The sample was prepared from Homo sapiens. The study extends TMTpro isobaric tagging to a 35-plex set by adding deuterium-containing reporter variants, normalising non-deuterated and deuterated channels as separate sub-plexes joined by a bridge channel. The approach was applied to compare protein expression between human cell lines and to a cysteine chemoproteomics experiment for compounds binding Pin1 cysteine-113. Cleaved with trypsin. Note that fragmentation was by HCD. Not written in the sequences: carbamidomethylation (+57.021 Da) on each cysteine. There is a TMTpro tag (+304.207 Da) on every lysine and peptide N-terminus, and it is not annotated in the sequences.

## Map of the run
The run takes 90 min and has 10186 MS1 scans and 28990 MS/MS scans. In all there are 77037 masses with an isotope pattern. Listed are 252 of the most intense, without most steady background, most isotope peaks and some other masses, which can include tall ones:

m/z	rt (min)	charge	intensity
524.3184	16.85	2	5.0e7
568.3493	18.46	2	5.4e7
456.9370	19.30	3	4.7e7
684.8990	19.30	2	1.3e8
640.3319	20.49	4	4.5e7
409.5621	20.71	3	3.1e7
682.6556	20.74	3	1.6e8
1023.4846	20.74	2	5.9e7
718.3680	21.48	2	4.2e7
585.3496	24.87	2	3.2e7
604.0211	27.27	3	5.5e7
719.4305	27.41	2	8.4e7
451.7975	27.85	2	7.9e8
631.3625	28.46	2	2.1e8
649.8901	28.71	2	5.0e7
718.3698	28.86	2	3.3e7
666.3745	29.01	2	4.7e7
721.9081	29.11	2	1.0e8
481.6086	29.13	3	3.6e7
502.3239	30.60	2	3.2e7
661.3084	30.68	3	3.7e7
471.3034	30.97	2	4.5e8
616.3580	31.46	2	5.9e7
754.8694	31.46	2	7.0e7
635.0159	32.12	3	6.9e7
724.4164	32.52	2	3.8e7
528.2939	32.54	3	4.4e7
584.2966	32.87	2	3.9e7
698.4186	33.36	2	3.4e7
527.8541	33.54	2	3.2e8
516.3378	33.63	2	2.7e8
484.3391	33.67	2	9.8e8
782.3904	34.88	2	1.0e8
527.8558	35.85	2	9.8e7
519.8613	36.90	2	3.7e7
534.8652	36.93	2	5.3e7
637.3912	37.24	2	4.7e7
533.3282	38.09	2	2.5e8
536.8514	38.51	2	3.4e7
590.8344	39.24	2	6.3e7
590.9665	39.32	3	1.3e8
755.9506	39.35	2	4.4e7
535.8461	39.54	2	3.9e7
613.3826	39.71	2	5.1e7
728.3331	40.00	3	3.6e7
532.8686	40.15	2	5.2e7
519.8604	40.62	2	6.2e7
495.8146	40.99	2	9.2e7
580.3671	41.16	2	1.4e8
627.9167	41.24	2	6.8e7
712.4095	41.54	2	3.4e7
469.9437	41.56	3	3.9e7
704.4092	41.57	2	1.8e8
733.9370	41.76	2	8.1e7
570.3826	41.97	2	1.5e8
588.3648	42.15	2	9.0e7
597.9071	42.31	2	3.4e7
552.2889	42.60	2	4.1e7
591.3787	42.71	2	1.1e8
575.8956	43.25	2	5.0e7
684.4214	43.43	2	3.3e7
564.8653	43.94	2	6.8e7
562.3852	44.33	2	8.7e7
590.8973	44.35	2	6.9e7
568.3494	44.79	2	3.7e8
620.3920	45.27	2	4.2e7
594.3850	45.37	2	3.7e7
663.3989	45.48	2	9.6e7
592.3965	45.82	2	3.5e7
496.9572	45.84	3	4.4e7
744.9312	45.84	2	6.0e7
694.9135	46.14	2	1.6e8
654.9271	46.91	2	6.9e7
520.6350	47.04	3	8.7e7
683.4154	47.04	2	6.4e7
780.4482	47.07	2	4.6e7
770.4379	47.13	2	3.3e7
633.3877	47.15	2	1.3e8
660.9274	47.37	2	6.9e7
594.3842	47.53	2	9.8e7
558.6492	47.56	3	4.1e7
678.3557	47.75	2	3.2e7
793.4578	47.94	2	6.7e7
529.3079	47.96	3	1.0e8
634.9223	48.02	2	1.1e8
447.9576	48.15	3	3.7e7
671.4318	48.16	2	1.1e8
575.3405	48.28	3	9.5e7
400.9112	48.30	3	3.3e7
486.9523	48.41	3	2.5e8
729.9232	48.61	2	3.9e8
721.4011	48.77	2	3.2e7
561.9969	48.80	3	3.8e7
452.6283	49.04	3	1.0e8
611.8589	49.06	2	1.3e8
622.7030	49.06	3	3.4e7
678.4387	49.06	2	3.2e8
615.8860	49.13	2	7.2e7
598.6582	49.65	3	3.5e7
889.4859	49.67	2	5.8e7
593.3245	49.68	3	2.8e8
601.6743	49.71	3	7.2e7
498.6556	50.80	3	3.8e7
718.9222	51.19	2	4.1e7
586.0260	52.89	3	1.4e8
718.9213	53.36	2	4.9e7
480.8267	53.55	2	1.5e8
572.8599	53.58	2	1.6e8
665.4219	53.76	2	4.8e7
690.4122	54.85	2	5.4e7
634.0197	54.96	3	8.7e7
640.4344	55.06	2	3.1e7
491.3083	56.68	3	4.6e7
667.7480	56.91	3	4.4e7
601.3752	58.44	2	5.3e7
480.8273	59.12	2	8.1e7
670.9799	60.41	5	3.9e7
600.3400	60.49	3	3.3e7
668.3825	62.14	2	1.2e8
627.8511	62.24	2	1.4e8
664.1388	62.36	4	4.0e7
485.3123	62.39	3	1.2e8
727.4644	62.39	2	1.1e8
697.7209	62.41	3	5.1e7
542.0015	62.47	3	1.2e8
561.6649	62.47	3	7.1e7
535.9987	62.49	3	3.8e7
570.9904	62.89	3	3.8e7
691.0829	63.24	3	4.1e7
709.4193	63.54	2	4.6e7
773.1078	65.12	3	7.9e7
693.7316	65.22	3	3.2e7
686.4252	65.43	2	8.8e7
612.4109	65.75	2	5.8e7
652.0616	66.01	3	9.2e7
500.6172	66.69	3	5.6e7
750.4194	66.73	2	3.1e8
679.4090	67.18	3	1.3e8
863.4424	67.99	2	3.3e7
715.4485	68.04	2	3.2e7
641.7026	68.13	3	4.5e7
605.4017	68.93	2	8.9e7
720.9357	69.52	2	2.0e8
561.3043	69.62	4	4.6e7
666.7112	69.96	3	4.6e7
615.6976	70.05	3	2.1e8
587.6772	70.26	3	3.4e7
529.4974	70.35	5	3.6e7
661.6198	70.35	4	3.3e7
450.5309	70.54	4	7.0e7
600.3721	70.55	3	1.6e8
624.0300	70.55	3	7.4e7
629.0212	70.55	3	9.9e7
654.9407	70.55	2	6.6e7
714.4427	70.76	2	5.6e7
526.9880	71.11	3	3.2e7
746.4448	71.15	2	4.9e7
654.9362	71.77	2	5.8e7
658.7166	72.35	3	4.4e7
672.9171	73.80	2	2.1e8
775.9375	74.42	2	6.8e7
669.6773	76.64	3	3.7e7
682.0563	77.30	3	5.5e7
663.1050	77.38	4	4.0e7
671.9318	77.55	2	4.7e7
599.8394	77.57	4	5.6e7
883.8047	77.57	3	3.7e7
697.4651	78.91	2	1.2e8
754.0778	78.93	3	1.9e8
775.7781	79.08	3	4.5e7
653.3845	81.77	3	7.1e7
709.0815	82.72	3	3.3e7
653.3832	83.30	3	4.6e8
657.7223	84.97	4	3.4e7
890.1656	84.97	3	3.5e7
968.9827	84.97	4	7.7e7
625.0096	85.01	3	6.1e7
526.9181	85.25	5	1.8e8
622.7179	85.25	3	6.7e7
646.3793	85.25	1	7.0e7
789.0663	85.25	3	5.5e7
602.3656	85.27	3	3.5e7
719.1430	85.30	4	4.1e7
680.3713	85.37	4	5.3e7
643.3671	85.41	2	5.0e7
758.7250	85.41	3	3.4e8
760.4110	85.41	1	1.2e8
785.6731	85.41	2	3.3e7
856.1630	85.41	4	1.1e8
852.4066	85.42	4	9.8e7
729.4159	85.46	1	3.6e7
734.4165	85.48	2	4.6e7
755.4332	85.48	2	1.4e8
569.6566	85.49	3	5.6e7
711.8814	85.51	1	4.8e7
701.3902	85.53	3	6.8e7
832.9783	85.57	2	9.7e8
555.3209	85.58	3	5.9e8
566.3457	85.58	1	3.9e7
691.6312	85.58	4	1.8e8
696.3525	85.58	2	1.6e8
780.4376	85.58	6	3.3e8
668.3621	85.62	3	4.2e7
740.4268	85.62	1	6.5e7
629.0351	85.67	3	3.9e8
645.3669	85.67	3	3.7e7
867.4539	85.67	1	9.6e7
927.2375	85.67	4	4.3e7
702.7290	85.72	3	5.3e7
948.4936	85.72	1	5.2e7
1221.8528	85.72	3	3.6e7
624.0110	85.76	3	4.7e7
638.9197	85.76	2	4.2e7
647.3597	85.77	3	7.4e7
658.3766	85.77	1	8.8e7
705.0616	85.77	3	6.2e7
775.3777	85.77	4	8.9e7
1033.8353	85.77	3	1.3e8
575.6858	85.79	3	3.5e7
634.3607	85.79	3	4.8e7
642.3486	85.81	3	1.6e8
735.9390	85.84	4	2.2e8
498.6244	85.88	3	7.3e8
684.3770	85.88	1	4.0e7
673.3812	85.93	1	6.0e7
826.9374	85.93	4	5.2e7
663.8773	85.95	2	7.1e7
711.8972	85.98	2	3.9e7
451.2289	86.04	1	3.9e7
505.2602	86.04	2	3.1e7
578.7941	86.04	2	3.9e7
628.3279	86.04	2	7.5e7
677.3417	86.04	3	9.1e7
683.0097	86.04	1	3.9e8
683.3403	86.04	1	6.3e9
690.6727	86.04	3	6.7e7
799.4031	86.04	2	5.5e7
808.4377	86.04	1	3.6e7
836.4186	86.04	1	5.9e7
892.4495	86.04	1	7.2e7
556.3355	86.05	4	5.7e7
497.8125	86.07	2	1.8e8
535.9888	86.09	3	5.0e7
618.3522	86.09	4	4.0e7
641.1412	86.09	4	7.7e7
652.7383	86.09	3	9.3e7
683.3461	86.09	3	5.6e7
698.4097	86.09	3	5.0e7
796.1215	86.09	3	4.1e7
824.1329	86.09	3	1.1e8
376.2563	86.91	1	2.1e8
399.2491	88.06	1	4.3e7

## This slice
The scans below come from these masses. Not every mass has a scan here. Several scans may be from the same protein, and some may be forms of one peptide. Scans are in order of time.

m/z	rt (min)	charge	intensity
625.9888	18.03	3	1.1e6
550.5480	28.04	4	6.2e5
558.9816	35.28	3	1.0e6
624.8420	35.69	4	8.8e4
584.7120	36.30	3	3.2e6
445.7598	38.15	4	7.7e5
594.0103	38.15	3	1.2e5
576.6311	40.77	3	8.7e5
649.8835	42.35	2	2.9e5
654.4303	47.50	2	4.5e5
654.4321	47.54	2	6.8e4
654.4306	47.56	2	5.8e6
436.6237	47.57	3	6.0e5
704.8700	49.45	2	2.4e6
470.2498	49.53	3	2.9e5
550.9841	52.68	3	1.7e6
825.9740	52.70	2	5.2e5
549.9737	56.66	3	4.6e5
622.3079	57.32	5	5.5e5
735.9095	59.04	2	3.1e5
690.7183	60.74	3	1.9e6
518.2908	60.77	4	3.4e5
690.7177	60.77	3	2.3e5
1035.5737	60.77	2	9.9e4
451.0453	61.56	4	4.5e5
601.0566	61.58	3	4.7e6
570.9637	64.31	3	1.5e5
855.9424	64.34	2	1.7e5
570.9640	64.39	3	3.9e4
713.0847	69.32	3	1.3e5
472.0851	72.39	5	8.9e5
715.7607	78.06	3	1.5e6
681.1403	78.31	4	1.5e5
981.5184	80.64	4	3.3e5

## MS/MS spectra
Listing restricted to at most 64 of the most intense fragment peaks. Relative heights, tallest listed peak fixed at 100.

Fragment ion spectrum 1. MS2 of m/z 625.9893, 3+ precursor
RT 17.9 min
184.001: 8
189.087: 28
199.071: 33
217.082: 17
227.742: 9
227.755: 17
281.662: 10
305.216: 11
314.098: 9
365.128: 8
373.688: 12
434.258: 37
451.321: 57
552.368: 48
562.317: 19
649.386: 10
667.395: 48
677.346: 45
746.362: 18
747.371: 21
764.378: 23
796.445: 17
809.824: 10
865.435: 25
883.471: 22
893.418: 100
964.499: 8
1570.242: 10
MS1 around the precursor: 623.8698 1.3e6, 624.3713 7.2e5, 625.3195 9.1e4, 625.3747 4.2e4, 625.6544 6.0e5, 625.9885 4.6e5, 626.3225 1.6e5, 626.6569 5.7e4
Peak identities: internal SE-CO (189.087), internal SE-H2O (199.071), internal SE (217.082), whole tag (305.216), b1 (434.258), y1 (451.321), y2 (552.368), b2 (562.317), y3-H2O (649.386), y3 (667.395), b3 (677.346), b4-H2O (746.362), b4-H2O isotope (747.371), b4 (764.378), y4 (796.445), y5 (883.471), b5 (893.418)
Putative IDs:
1) EQDSEVSEDTK with an M+1 precursor, 0.99

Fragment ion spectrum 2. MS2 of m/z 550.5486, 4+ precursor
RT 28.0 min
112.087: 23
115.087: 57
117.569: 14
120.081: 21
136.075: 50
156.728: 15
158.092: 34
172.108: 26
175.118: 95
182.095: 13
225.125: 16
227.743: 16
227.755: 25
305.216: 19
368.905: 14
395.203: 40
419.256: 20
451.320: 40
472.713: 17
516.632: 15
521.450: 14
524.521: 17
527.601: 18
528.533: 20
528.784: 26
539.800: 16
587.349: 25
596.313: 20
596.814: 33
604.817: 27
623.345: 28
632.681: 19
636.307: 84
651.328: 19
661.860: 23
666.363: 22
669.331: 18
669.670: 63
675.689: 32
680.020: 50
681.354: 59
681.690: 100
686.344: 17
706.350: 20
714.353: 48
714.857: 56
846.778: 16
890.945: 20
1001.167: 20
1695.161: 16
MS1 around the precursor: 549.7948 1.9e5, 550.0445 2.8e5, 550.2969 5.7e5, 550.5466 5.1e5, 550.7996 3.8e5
Peak identities: nothing assigned
Putative IDs: no peptide assigned

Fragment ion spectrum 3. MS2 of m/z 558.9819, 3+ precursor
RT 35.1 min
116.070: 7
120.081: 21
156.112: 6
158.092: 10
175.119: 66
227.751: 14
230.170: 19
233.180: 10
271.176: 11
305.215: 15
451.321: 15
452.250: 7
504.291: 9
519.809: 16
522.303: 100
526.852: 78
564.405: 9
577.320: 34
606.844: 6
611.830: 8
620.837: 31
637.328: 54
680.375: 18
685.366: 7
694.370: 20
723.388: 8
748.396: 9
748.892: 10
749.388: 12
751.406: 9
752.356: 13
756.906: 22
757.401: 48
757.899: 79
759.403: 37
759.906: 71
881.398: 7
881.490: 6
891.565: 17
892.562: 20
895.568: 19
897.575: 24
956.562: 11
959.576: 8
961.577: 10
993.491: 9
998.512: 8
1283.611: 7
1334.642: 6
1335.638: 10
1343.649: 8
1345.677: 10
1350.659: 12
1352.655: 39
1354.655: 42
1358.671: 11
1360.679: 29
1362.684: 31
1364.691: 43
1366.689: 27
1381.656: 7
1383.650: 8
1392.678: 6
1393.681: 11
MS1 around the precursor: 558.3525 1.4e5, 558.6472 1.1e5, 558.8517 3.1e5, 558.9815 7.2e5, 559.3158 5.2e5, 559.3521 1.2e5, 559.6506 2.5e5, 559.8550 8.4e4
Peak identities: imm F (120.081), y1-NH3 (158.092), y1 (175.119), y2-NH3 (271.176), whole tag (305.215), y4-H2O (504.291), b4 2+ (519.809), y4 (522.303), b5 2+ (577.320), b6-H2O 2+ (611.830), b6 2+ (620.837), y5 (637.328), b7-H2O 2+ (685.366), b7 2+ (694.370), y6 (752.356), y7 (881.398)
Putative IDs:
1) GKEDDSFLR, 0.99

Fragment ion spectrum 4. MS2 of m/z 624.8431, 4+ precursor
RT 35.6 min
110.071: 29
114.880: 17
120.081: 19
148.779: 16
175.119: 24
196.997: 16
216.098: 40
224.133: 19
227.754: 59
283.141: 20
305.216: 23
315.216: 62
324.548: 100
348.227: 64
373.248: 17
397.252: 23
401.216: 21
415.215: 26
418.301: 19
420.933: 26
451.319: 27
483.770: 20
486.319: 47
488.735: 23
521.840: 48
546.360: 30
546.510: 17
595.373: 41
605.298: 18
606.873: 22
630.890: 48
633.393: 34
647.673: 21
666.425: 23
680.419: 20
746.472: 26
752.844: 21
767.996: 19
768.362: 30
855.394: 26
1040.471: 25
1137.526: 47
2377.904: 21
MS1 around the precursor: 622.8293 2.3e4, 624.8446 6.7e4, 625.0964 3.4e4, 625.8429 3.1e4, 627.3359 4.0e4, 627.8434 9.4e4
Peak identities: imm H (110.071), imm F (120.081), y1 (175.119), internal QS (216.098), internal PGQ (283.141), whole tag (305.216), b3 3+ (324.548), b4 3+ (348.227), b5 3+ (397.252), b6 3+ (420.933), b3 2+ (486.319), b4 2+ (521.840), b5 2+ (595.373), y5 (605.298), b6 2+ (630.890), b7 2+ (680.419), y6 (768.362), y7 (855.394), y9 (1040.471), y10 (1137.526)
Putative IDs:
1) KPHAFAVPGQSYQSQSR, 0.98

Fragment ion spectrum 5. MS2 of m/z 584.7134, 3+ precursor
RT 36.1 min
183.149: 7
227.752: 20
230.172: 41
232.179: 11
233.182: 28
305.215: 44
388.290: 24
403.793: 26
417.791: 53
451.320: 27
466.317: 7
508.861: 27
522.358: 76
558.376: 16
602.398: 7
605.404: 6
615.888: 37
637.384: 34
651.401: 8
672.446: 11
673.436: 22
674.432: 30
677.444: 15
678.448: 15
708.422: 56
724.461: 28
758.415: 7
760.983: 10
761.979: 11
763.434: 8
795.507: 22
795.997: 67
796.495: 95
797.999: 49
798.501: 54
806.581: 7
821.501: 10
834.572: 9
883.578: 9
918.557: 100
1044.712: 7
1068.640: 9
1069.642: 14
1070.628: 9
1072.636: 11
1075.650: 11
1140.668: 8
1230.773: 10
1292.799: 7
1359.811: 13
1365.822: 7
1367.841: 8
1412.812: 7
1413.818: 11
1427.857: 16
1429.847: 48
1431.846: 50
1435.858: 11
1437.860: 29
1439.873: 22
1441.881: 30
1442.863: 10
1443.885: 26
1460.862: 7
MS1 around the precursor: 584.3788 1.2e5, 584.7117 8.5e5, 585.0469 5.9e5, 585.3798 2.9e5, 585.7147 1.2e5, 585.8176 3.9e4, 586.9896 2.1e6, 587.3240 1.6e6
Peak identities: whole tag (305.215), b2 2+ (417.791), y1 (451.320), b3 2+ (466.317), y2 (522.358), b5 2+ (558.376), b6 2+ (615.888), y3 (637.384), b7 2+ (651.401), y4 (708.422), a2 (806.581), y5 (821.501), b2 (834.572), y6 (918.557), b4 (1044.712), b6 (1230.773)
Putative IDs:
1) PKPIADAK, 0.99

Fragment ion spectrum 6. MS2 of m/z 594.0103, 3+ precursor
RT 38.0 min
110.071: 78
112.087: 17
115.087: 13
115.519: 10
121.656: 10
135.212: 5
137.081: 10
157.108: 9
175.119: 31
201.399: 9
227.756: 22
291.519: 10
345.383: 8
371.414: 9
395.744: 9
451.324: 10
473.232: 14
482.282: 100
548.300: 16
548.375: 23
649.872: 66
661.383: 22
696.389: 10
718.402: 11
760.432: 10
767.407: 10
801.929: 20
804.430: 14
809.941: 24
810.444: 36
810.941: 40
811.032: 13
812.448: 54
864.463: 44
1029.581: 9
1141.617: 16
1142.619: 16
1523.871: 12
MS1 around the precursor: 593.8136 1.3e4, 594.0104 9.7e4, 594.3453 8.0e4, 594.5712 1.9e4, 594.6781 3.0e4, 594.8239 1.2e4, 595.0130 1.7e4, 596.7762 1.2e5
Peak identities: imm H (110.071), imm R-NH3 (112.087), y1-H2O (157.108), y1 (175.119), y4 (482.282), b2 (548.300), b9 2+ (649.872), b3 (661.383), b10 2+ (718.402), y7 (767.407), y8 (864.463)
Putative IDs:
1) ENLVRPGIDHLGR, 0.99

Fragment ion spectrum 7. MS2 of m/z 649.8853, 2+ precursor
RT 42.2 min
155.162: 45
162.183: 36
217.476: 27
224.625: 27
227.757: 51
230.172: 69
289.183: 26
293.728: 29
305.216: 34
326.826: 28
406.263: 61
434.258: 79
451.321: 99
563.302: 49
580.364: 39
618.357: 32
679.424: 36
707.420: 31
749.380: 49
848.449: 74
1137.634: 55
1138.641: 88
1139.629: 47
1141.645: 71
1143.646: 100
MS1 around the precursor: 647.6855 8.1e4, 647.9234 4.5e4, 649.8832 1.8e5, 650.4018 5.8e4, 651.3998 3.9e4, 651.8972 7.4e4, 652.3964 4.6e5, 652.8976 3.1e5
Peak identities: nothing assigned
Putative IDs: unassigned

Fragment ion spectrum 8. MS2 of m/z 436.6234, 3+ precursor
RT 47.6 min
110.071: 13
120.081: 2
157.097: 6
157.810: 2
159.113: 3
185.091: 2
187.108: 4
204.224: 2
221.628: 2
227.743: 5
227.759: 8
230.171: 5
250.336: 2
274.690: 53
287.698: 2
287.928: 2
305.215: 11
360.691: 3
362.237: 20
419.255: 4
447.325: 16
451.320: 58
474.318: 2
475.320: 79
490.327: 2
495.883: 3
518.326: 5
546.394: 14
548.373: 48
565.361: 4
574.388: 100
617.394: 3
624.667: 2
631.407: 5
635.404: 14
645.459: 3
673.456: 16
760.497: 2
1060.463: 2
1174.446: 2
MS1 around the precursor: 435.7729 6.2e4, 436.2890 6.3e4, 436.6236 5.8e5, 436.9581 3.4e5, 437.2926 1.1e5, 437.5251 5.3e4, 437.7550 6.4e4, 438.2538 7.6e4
Peak identities: internal SP-CO (157.097), internal VS-CO (159.113), internal SP (185.091), internal VS (187.108), y2 2+ (274.690), whole tag (305.215), b1 (362.237), a2 (447.325), y1 (451.320), b2 (475.320), a3 (546.394), y2 (548.373), b3 (574.388), y3-H2O (617.394), y3 (635.404), a4 (645.459), b4 (673.456)
Putative IDs:
1) GLVVSPK, 0.98

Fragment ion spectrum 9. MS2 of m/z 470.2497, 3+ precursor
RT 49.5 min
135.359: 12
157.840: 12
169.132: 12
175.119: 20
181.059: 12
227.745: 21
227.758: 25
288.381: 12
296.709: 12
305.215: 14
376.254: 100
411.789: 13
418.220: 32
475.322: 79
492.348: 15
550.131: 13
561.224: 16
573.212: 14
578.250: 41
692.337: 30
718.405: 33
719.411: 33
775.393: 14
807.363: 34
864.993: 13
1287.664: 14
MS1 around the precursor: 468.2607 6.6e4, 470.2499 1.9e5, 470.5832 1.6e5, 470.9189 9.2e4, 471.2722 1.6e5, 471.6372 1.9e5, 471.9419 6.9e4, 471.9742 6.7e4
Peak identities: y1 (175.119), whole tag (305.215), b1 (376.254), y3 (418.220), b2 (475.322), y4-NH3 (561.224), y4 (578.250), b4 (718.405)
Putative IDs:
1) AVQDLCGWR, 0.99

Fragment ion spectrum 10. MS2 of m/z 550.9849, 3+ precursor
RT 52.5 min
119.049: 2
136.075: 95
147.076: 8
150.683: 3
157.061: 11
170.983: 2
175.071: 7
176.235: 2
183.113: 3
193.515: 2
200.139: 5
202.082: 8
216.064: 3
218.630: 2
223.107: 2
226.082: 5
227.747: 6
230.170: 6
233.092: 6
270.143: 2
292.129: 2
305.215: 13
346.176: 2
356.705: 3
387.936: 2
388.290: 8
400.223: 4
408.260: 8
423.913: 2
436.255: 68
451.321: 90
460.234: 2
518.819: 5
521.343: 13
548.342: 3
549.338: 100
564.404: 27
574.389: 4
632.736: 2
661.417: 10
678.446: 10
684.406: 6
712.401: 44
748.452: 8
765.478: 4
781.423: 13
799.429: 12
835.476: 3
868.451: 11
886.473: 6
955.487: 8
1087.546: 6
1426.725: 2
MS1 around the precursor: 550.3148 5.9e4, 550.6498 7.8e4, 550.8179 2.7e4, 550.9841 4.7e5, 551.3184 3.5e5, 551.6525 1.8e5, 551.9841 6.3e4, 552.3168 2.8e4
Peak identities: imm Y (136.075), internal SS-CO (147.076), internal SS-H2O (157.061), internal SS (175.071), internal SN (202.082), whole tag (305.215), a1 (408.260), b1 (436.255), y1 (451.321), a2 (521.343), b2 (549.338), y2 (564.404), y3-NH3 (661.417), y3 (678.446), a3 (684.406), b3 (712.401), y4-NH3 (748.452), y4 (765.478), b4-H2O (781.423), b4 (799.429), y5-NH3 (835.476), b5-H2O (868.451), b5 (886.473), b6-H2O (955.487), b7 (1087.546)
Putative IDs:
1) MIYSSSNLK, 0.99

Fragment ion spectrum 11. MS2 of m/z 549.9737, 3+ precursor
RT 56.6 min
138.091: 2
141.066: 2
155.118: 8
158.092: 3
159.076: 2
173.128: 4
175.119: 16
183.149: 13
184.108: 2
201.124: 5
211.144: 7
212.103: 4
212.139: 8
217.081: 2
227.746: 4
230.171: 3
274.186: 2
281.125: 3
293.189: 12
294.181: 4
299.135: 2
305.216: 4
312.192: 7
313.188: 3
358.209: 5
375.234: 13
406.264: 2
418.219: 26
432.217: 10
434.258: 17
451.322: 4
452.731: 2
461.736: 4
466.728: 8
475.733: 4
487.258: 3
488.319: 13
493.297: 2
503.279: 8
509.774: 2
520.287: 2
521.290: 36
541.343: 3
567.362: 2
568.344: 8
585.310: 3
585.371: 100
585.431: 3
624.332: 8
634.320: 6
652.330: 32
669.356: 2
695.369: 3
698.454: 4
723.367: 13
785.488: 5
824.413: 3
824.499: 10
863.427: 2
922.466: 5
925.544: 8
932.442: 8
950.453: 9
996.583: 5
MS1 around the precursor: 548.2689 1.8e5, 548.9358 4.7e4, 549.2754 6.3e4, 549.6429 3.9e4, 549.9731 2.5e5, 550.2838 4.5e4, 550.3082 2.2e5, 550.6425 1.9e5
Peak identities: internal T[Dehydrated]G (141.066), y1-NH3 (158.092), internal SI-CO (173.128), y1 (175.119), internal IP-CO (183.149), internal SI (201.124), internal IP (211.144), internal AT[Dehydrated]G (212.103), y2 (274.186), y5 2+ (293.189), internal PIT-H2O (294.181), internal AT[Dehydrated]GS (299.135), whole tag (305.216), internal PIT (312.192), y3-NH3 (358.209), y3 (375.234), a1 (406.264), b1 (434.258), y4 (488.319), a2 (493.297), b2-H2O (503.279), b2 (521.290), y5-H2O (567.362), y5-NH3 (568.344), y5 (585.371), a3 (624.332), b3-H2O (634.320), b3 (652.330), a4 (695.369), y6 (698.454), b4 (723.367), y7 (785.488), y8-H2O (824.499), b6 (863.427), a7 (922.466), y9 (925.544), b7-H2O (932.442), b7 (950.453), y10 (996.583)
Putative IDs:
1) ESMAT[Dehydrated]GSIPITVR, 0.35
2) ESMATGS[Dehydrated]IPITVR, 0.15
These differ only in where the modification sits.

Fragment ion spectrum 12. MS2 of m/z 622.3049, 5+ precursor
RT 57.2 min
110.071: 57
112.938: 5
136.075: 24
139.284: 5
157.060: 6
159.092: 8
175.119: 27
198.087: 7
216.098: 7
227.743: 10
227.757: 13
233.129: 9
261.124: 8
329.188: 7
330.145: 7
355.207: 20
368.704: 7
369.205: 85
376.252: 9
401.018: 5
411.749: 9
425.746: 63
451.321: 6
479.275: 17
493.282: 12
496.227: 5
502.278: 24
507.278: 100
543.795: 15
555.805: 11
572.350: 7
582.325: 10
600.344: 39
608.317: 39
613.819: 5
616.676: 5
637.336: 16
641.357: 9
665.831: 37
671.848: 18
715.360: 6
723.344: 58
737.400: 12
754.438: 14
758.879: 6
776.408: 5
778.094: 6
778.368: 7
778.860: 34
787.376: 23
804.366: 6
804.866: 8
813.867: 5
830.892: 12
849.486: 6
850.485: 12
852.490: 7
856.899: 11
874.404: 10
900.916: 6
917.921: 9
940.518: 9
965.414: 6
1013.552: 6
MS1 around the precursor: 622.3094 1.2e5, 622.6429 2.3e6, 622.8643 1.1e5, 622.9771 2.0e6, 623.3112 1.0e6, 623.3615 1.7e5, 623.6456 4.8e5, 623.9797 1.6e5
Peak identities: imm H (110.071), imm Y (136.075), imm W (159.092), y1 (175.119), internal SQ-H2O (198.087), internal SQ (216.098), internal YP-CO (233.129), internal YP (261.124), b4 2+ (369.205), b1 (376.252), b5 2+ (425.746), y7 2+ (479.275), y4 (502.278), b6 2+ (507.278), y8 2+ (543.795), b7 2+ (555.805), a3 (572.350), b3-H2O (582.325), b3 (600.344), y9 2+ (608.317), b8 2+ (637.336), y5-NH3 (641.357), y10 2+ (665.831), b9-H2O 2+ (671.848), b10-H2O 2+ (715.360), y11 2+ (723.344), b4 (737.400), y6-NH3 (754.438), b11-H2O 2+ (758.879), y12-H2O 2+ (778.368), y12-NH3 2+ (778.860), y12 2+ (787.376), y13 2+ (830.892), b5 (850.485), y14 2+ (874.404), y15 2+ (917.921), y7-NH3 (940.518), b6 (1013.552)
Putative IDs:
1) ASHHIYPYSSSQDDEEWLRPVMR, 0.99

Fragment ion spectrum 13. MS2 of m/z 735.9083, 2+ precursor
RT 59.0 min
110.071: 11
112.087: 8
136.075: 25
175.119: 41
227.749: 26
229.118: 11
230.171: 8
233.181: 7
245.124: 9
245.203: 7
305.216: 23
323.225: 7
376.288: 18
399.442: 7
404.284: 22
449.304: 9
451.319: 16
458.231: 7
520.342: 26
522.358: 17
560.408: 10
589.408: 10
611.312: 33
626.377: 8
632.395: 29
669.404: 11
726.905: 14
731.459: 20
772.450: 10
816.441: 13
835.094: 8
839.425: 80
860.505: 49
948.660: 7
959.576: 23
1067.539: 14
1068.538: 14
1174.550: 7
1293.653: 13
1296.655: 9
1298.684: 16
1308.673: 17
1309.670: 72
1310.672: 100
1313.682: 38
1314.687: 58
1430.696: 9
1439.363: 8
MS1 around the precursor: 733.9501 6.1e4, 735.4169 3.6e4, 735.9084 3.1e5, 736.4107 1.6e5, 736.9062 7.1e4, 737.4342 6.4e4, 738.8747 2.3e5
Peak identities: imm R-NH3 (112.087), imm Y (136.075), y1 (175.119), y2-NH3 (245.124), whole tag (305.216), a1 (376.288), b1 (404.284), y5 (611.312), b3 (632.395), precursor-H2O 2+ (726.905), b4 (731.459), y7 (839.425), b5 (860.505), b6 (959.576), y9 (1067.539), y9 isotope (1068.538)
Putative IDs:
1) VLDVEVYSSR, 0.99

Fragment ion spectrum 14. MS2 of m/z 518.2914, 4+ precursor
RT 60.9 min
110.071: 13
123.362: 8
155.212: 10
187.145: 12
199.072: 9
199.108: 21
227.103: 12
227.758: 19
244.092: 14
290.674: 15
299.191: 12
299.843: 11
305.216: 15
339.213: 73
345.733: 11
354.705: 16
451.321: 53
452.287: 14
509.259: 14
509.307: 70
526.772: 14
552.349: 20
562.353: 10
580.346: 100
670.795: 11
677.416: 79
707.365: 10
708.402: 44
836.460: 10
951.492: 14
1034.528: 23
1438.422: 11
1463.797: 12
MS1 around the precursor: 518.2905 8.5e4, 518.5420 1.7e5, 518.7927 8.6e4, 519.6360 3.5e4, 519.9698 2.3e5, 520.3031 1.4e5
Peak identities: internal PE-CO (199.108), internal PE (227.103), internal QD (244.092), whole tag (305.216), y3 2+ (339.213), y1 (451.321), b1 (452.287), b2 (509.307), a3 (552.349), y2-H2O (562.353), b3 (580.346), y3 (677.416), b4 (708.402), b5 (836.460), b6 (951.492), b7-H2O (1034.528)
Putative IDs:
1) FGAQQDTIEVPEK, 0.99

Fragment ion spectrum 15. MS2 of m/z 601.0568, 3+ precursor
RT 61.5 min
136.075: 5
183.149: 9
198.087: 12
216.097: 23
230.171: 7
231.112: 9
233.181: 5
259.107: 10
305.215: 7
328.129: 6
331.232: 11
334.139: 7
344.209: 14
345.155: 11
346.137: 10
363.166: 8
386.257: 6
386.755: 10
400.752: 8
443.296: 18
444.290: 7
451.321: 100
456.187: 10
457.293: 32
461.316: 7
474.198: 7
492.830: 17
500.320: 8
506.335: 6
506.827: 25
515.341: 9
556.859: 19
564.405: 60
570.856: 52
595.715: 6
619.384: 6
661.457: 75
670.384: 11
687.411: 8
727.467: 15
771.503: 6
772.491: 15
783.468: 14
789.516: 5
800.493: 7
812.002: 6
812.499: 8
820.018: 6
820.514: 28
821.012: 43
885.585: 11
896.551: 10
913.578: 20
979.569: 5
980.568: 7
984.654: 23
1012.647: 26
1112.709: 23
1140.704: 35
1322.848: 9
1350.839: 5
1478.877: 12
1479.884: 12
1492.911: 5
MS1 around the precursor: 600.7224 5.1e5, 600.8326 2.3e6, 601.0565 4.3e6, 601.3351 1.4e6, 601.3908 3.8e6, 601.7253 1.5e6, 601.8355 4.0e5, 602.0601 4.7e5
Peak identities: whole tag (305.215), y3 2+ (331.232), b3 2+ (344.209), b4 2+ (400.752), y1 (451.321), b5 2+ (457.293), b1 (461.316), b6 2+ (506.827), y2 (564.405), b7 2+ (570.856), b8 2+ (619.384), y3 (661.457), b3-NH3 (670.384), b3 (687.411), y4-H2O (771.503), y4-NH3 (772.491), b4-NH3 (783.468), y4 (789.516), b4 (800.493), a5 (885.585), b5-NH3 (896.551), b5 (913.578), a6 (984.654), b6 (1012.647), a7 (1112.709), b7 (1140.704), y9-H2O (1322.848), b9 (1350.839)
Putative IDs:
1) RPEILVQPLK, 0.99

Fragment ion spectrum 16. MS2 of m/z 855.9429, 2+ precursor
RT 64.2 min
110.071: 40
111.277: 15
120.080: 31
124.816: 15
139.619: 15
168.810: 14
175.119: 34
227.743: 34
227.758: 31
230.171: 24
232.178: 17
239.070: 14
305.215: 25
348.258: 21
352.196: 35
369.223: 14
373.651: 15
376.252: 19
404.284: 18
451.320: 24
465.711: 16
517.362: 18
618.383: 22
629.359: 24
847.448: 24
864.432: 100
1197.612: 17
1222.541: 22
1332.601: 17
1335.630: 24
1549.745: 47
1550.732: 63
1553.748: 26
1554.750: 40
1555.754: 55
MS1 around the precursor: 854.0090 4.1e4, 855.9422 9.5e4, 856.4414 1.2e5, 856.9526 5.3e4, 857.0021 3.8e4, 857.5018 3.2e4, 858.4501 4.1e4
Peak identities: imm F (120.080), y1 (175.119), whole tag (305.215), a1 (348.258), y3-NH3 (352.196), y3 (369.223), b1 (376.252), b3 (618.383), b5 (847.448), y7 (864.432), y10 (1222.541), y11 (1335.630)
Putative IDs:
1) ALENDFFNSPPR, 0.99

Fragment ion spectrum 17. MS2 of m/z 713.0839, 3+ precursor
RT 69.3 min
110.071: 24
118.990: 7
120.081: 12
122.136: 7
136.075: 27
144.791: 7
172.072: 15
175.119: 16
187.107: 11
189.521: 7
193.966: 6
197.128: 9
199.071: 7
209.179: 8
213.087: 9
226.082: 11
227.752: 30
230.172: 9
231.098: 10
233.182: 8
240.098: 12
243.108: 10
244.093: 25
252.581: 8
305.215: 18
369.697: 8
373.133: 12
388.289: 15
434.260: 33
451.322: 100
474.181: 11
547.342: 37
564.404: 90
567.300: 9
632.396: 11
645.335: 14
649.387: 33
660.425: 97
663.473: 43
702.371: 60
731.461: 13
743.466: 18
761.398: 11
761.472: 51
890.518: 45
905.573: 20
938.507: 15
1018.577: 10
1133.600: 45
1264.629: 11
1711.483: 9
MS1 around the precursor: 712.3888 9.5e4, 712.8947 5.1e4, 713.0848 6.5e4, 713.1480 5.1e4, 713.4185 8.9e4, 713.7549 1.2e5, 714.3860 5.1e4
Peak identities: internal NG (172.072), internal TE-H2O (213.087), internal TE (231.098), internal NGA (243.108), internal QD (244.093), whole tag (305.215), internal EQD (373.133), b1 (434.260), y1 (451.322), internal TEQD (474.181), b2 (547.342), y2 (564.404), b3 (660.425), y3 (663.473), b4-H2O (743.466), b4 (761.472), b5 (890.518), y6 (905.573), b6 (1018.577), b7 (1133.600)
Putative IDs:
1) EILTEQDVNGAVLK, 0.99

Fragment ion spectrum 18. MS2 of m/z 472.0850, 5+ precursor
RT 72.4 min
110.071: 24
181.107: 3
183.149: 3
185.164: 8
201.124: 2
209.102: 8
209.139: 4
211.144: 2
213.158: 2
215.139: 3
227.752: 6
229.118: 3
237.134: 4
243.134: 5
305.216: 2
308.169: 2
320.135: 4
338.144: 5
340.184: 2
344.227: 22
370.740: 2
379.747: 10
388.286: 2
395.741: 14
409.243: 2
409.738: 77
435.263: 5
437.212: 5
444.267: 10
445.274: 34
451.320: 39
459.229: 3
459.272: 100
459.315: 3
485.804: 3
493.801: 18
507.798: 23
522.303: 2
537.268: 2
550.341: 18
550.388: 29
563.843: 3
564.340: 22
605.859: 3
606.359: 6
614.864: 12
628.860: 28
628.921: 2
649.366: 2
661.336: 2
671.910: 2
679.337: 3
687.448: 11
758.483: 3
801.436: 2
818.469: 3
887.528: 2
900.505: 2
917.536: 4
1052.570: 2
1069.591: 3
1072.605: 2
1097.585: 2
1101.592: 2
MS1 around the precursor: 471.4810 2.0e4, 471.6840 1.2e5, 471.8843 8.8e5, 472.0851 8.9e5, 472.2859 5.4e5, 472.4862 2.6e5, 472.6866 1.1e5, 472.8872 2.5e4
Peak identities: imm H (110.071), internal AH-CO (181.107), internal PL-CO (183.149), internal LV-CO (185.164), internal EV-CO (201.124), internal AH (209.102), internal HV-CO (209.139), internal PL (211.144), internal LV (213.158), internal LE-CO (215.139), internal EV (229.118), internal HV (237.134), internal LE (243.134), whole tag (305.216), internal AHV (308.169), internal EAH-H2O (320.135), internal EAH (338.144), internal PLE (340.184), y3 2+ (344.227), y4 2+ (379.747), b4 2+ (409.738), y5-H2O 2+ (435.263), internal VEAH (437.212), y5 2+ (444.267), y1 (451.320), b5 2+ (459.272), y6 2+ (493.801), b6 2+ (507.798), y7 2+ (550.341), y2 (550.388), b7 2+ (564.340), y8-H2O 2+ (605.859), y8-H2O 2+ isotope (606.359), y8 2+ (614.864), b8 2+ (628.860), y3 (687.448), y4 (758.483), b4-NH3 (801.436), b4 (818.469), y5 (887.528), b5-NH3 (900.505), b5 (917.536)
Putative IDs:
1) VREEVPLELVEAHVK with an M+1 precursor, 0.99

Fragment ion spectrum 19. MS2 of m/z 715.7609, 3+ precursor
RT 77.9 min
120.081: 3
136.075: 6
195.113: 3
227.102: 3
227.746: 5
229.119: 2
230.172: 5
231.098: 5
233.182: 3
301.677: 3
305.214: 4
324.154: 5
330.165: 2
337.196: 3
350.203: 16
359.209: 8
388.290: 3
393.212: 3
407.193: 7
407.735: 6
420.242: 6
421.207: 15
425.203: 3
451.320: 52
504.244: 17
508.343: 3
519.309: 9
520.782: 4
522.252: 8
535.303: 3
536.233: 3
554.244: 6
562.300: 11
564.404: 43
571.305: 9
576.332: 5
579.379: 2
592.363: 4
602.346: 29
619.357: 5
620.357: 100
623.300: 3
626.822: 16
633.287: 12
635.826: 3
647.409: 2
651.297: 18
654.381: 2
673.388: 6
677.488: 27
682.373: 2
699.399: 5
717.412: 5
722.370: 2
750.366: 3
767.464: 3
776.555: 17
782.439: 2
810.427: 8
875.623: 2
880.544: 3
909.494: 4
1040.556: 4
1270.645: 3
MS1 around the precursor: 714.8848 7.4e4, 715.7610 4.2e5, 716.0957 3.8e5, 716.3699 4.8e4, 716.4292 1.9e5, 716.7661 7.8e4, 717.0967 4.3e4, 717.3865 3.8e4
Peak identities: internal PP (195.113), internal PE (227.102), internal EV (229.119), internal ET (231.098), whole tag (305.214), internal PPE (324.154), internal TEV (330.165), internal TPPP (393.212), b1 (420.242), internal PPPE (421.207), internal PPET (425.203), y1 (451.320), b2 (519.309), internal PPPET (522.252), internal PPETE (554.244), y2 (564.404), a3 (592.363), b3-H2O (602.346), b3 (620.357), internal PPPETE (651.297), y3 (677.488), b4-H2O (699.399), b4 (717.412), y4 (776.555), y5 (875.623), b7 (1040.556), b9 (1270.645)
Putative IDs:
1) DVTPPPETEVVLIK, 0.99

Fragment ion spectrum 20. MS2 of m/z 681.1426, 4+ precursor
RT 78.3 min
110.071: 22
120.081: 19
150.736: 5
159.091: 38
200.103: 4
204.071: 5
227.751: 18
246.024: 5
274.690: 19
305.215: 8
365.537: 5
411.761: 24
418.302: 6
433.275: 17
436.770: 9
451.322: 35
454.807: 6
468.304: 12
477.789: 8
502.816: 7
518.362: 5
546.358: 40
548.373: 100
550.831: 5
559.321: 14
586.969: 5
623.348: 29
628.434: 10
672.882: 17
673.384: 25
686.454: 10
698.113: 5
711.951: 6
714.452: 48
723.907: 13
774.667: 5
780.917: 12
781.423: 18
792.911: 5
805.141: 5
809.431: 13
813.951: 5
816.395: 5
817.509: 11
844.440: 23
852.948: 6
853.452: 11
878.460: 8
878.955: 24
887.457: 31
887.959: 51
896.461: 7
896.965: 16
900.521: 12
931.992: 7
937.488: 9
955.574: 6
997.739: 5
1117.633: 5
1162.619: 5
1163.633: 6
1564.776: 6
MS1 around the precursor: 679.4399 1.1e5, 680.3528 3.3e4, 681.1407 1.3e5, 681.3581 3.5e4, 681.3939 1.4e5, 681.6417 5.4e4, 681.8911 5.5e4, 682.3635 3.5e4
Peak identities: imm H (110.071), y2 2+ (274.690), whole tag (305.215), b1 (418.302), y1 (451.322), b6 2+ (477.789), y2 (548.373), b7 2+ (559.321), b8 2+ (623.348), b9 2+ (672.882), b9 2+ isotope (673.384), b11 2+ (780.917), b11 2+ isotope (781.423), b12 2+ (809.431), b5 (817.509), b13-NH3 2+ (844.440), b13 2+ (852.948), b13 2+ isotope (853.452), b14-H2O 2+ (887.457), b14-NH3 2+ (887.959), b14 2+ (896.461), b15-NH3 2+ (937.488), b7 (1117.633)
Putative IDs:
1) LNTLAHYQVTDGSSVALVPK, 0.99

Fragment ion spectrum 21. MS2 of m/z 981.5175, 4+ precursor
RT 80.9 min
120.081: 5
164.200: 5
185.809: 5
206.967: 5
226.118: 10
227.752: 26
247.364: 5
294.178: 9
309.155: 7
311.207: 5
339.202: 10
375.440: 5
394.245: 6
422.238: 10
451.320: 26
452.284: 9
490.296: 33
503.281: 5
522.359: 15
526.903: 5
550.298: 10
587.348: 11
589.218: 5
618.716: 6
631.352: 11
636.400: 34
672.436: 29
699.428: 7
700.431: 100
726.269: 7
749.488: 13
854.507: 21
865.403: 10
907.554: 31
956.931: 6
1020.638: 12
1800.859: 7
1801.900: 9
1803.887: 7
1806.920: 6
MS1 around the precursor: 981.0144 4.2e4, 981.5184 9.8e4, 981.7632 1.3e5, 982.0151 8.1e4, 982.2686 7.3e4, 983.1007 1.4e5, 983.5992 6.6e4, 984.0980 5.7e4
Peak identities: internal PQ (226.118), internal PGPG (309.155), internal PQL (339.202), internal PGPGL (422.238), y1 (451.320), internal PQLL (452.284), b3 (490.296), y2 (522.359), internal PGPGLQ (550.298), b4 (587.348), y3 (636.400), a5 (672.436), b5 (700.431), y4 (749.488), b7 (854.507), y6 (907.554), y7 (1020.638)
Putative IDs:
1) GGAPLPGPGLQGEEEQGEGDQQEPQLLGTINAK, 0.90

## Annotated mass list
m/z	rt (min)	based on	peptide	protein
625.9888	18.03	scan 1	EQDSEVSEDTK with an M+1 precursor	SMARCC1
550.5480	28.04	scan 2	unassigned	-
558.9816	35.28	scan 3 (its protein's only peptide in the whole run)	GKEDDSFLR	POLR1B (rests on one peptide)
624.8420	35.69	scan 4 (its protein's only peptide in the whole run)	KPHAFAVPGQSYQSQSR	RFX7 (rests on one peptide)
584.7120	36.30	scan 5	PKPIADAK	MAP4
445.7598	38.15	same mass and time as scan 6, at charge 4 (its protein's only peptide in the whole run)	ENLVRPGIDHLGR	SCAF8 (rests on one peptide)
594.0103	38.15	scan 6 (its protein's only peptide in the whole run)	ENLVRPGIDHLGR	SCAF8 (rests on one peptide)
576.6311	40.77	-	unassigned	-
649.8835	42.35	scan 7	unassigned	-
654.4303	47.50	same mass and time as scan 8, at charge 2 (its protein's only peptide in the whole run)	GLVVSPK	TXNL4A (rests on one peptide)
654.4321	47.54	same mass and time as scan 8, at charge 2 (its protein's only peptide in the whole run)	GLVVSPK	TXNL4A (rests on one peptide)
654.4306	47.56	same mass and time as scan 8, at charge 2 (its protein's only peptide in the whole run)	GLVVSPK	TXNL4A (rests on one peptide)
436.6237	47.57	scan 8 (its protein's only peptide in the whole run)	GLVVSPK	TXNL4A (rests on one peptide)
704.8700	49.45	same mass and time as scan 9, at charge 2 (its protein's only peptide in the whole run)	AVQDLCGWR	RCC2 (rests on one peptide)
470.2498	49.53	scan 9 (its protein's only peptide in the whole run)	AVQDLCGWR	RCC2 (rests on one peptide)
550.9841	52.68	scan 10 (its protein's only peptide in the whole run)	MIYSSSNLK	RBM27 (rests on one peptide)
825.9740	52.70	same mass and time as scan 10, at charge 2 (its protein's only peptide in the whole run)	MIYSSSNLK	RBM27 (rests on one peptide)
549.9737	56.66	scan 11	ESMAT[Dehydrated]GSIPITVR (only a guess)	MCM2, if the peptide is right
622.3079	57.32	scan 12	ASHHIYPYSSSQDDEEWLRPVMR	SMARCC1
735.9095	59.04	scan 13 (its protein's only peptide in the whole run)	VLDVEVYSSR	POMGNT1 (rests on one peptide)
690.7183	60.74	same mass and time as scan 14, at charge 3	FGAQQDTIEVPEK	MCM2
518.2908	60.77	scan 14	FGAQQDTIEVPEK	MCM2
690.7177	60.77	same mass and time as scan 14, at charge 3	FGAQQDTIEVPEK	MCM2
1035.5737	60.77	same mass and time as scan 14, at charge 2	FGAQQDTIEVPEK	MCM2
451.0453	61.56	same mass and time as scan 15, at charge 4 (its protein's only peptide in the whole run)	RPEILVQPLK	MPP7 (rests on one peptide)
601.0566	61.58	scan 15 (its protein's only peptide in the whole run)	RPEILVQPLK	MPP7 (rests on one peptide)
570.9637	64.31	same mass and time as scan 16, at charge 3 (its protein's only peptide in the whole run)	ALENDFFNSPPR	RRN3 (or a close relative) (rests on one peptide)
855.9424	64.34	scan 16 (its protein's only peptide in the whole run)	ALENDFFNSPPR	RRN3 (or a close relative) (rests on one peptide)
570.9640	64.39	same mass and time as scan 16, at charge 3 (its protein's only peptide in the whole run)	ALENDFFNSPPR	RRN3 (or a close relative) (rests on one peptide)
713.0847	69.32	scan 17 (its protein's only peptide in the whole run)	EILTEQDVNGAVLK	SAMD9 (rests on one peptide)
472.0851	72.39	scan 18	VREEVPLELVEAHVK with an M+1 precursor	SMARCC1
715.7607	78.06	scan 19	DVTPPPETEVVLIK	MAP4
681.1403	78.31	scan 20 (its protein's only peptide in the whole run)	LNTLAHYQVTDGSSVALVPK	PLXNA1 (rests on one peptide)
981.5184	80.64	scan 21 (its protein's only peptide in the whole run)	GGAPLPGPGLQGEEEQGEGDQQEPQLLGTINAK	MTCL1 (rests on one peptide)

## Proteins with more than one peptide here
- Scans 1, 12 and 18: 3 peptides of SWI/SNF complex subunit SMARCC1 (SMARCC1, Q92922). These scans cover residues 202-224, 725-739 and 819-829 of its 1105 residues.
- Scans 5 and 19: 2 peptides of Microtubule-associated protein 4 (MAP4, P27816). These scans cover residues 519-532 and 773-780 of its 1152 residues.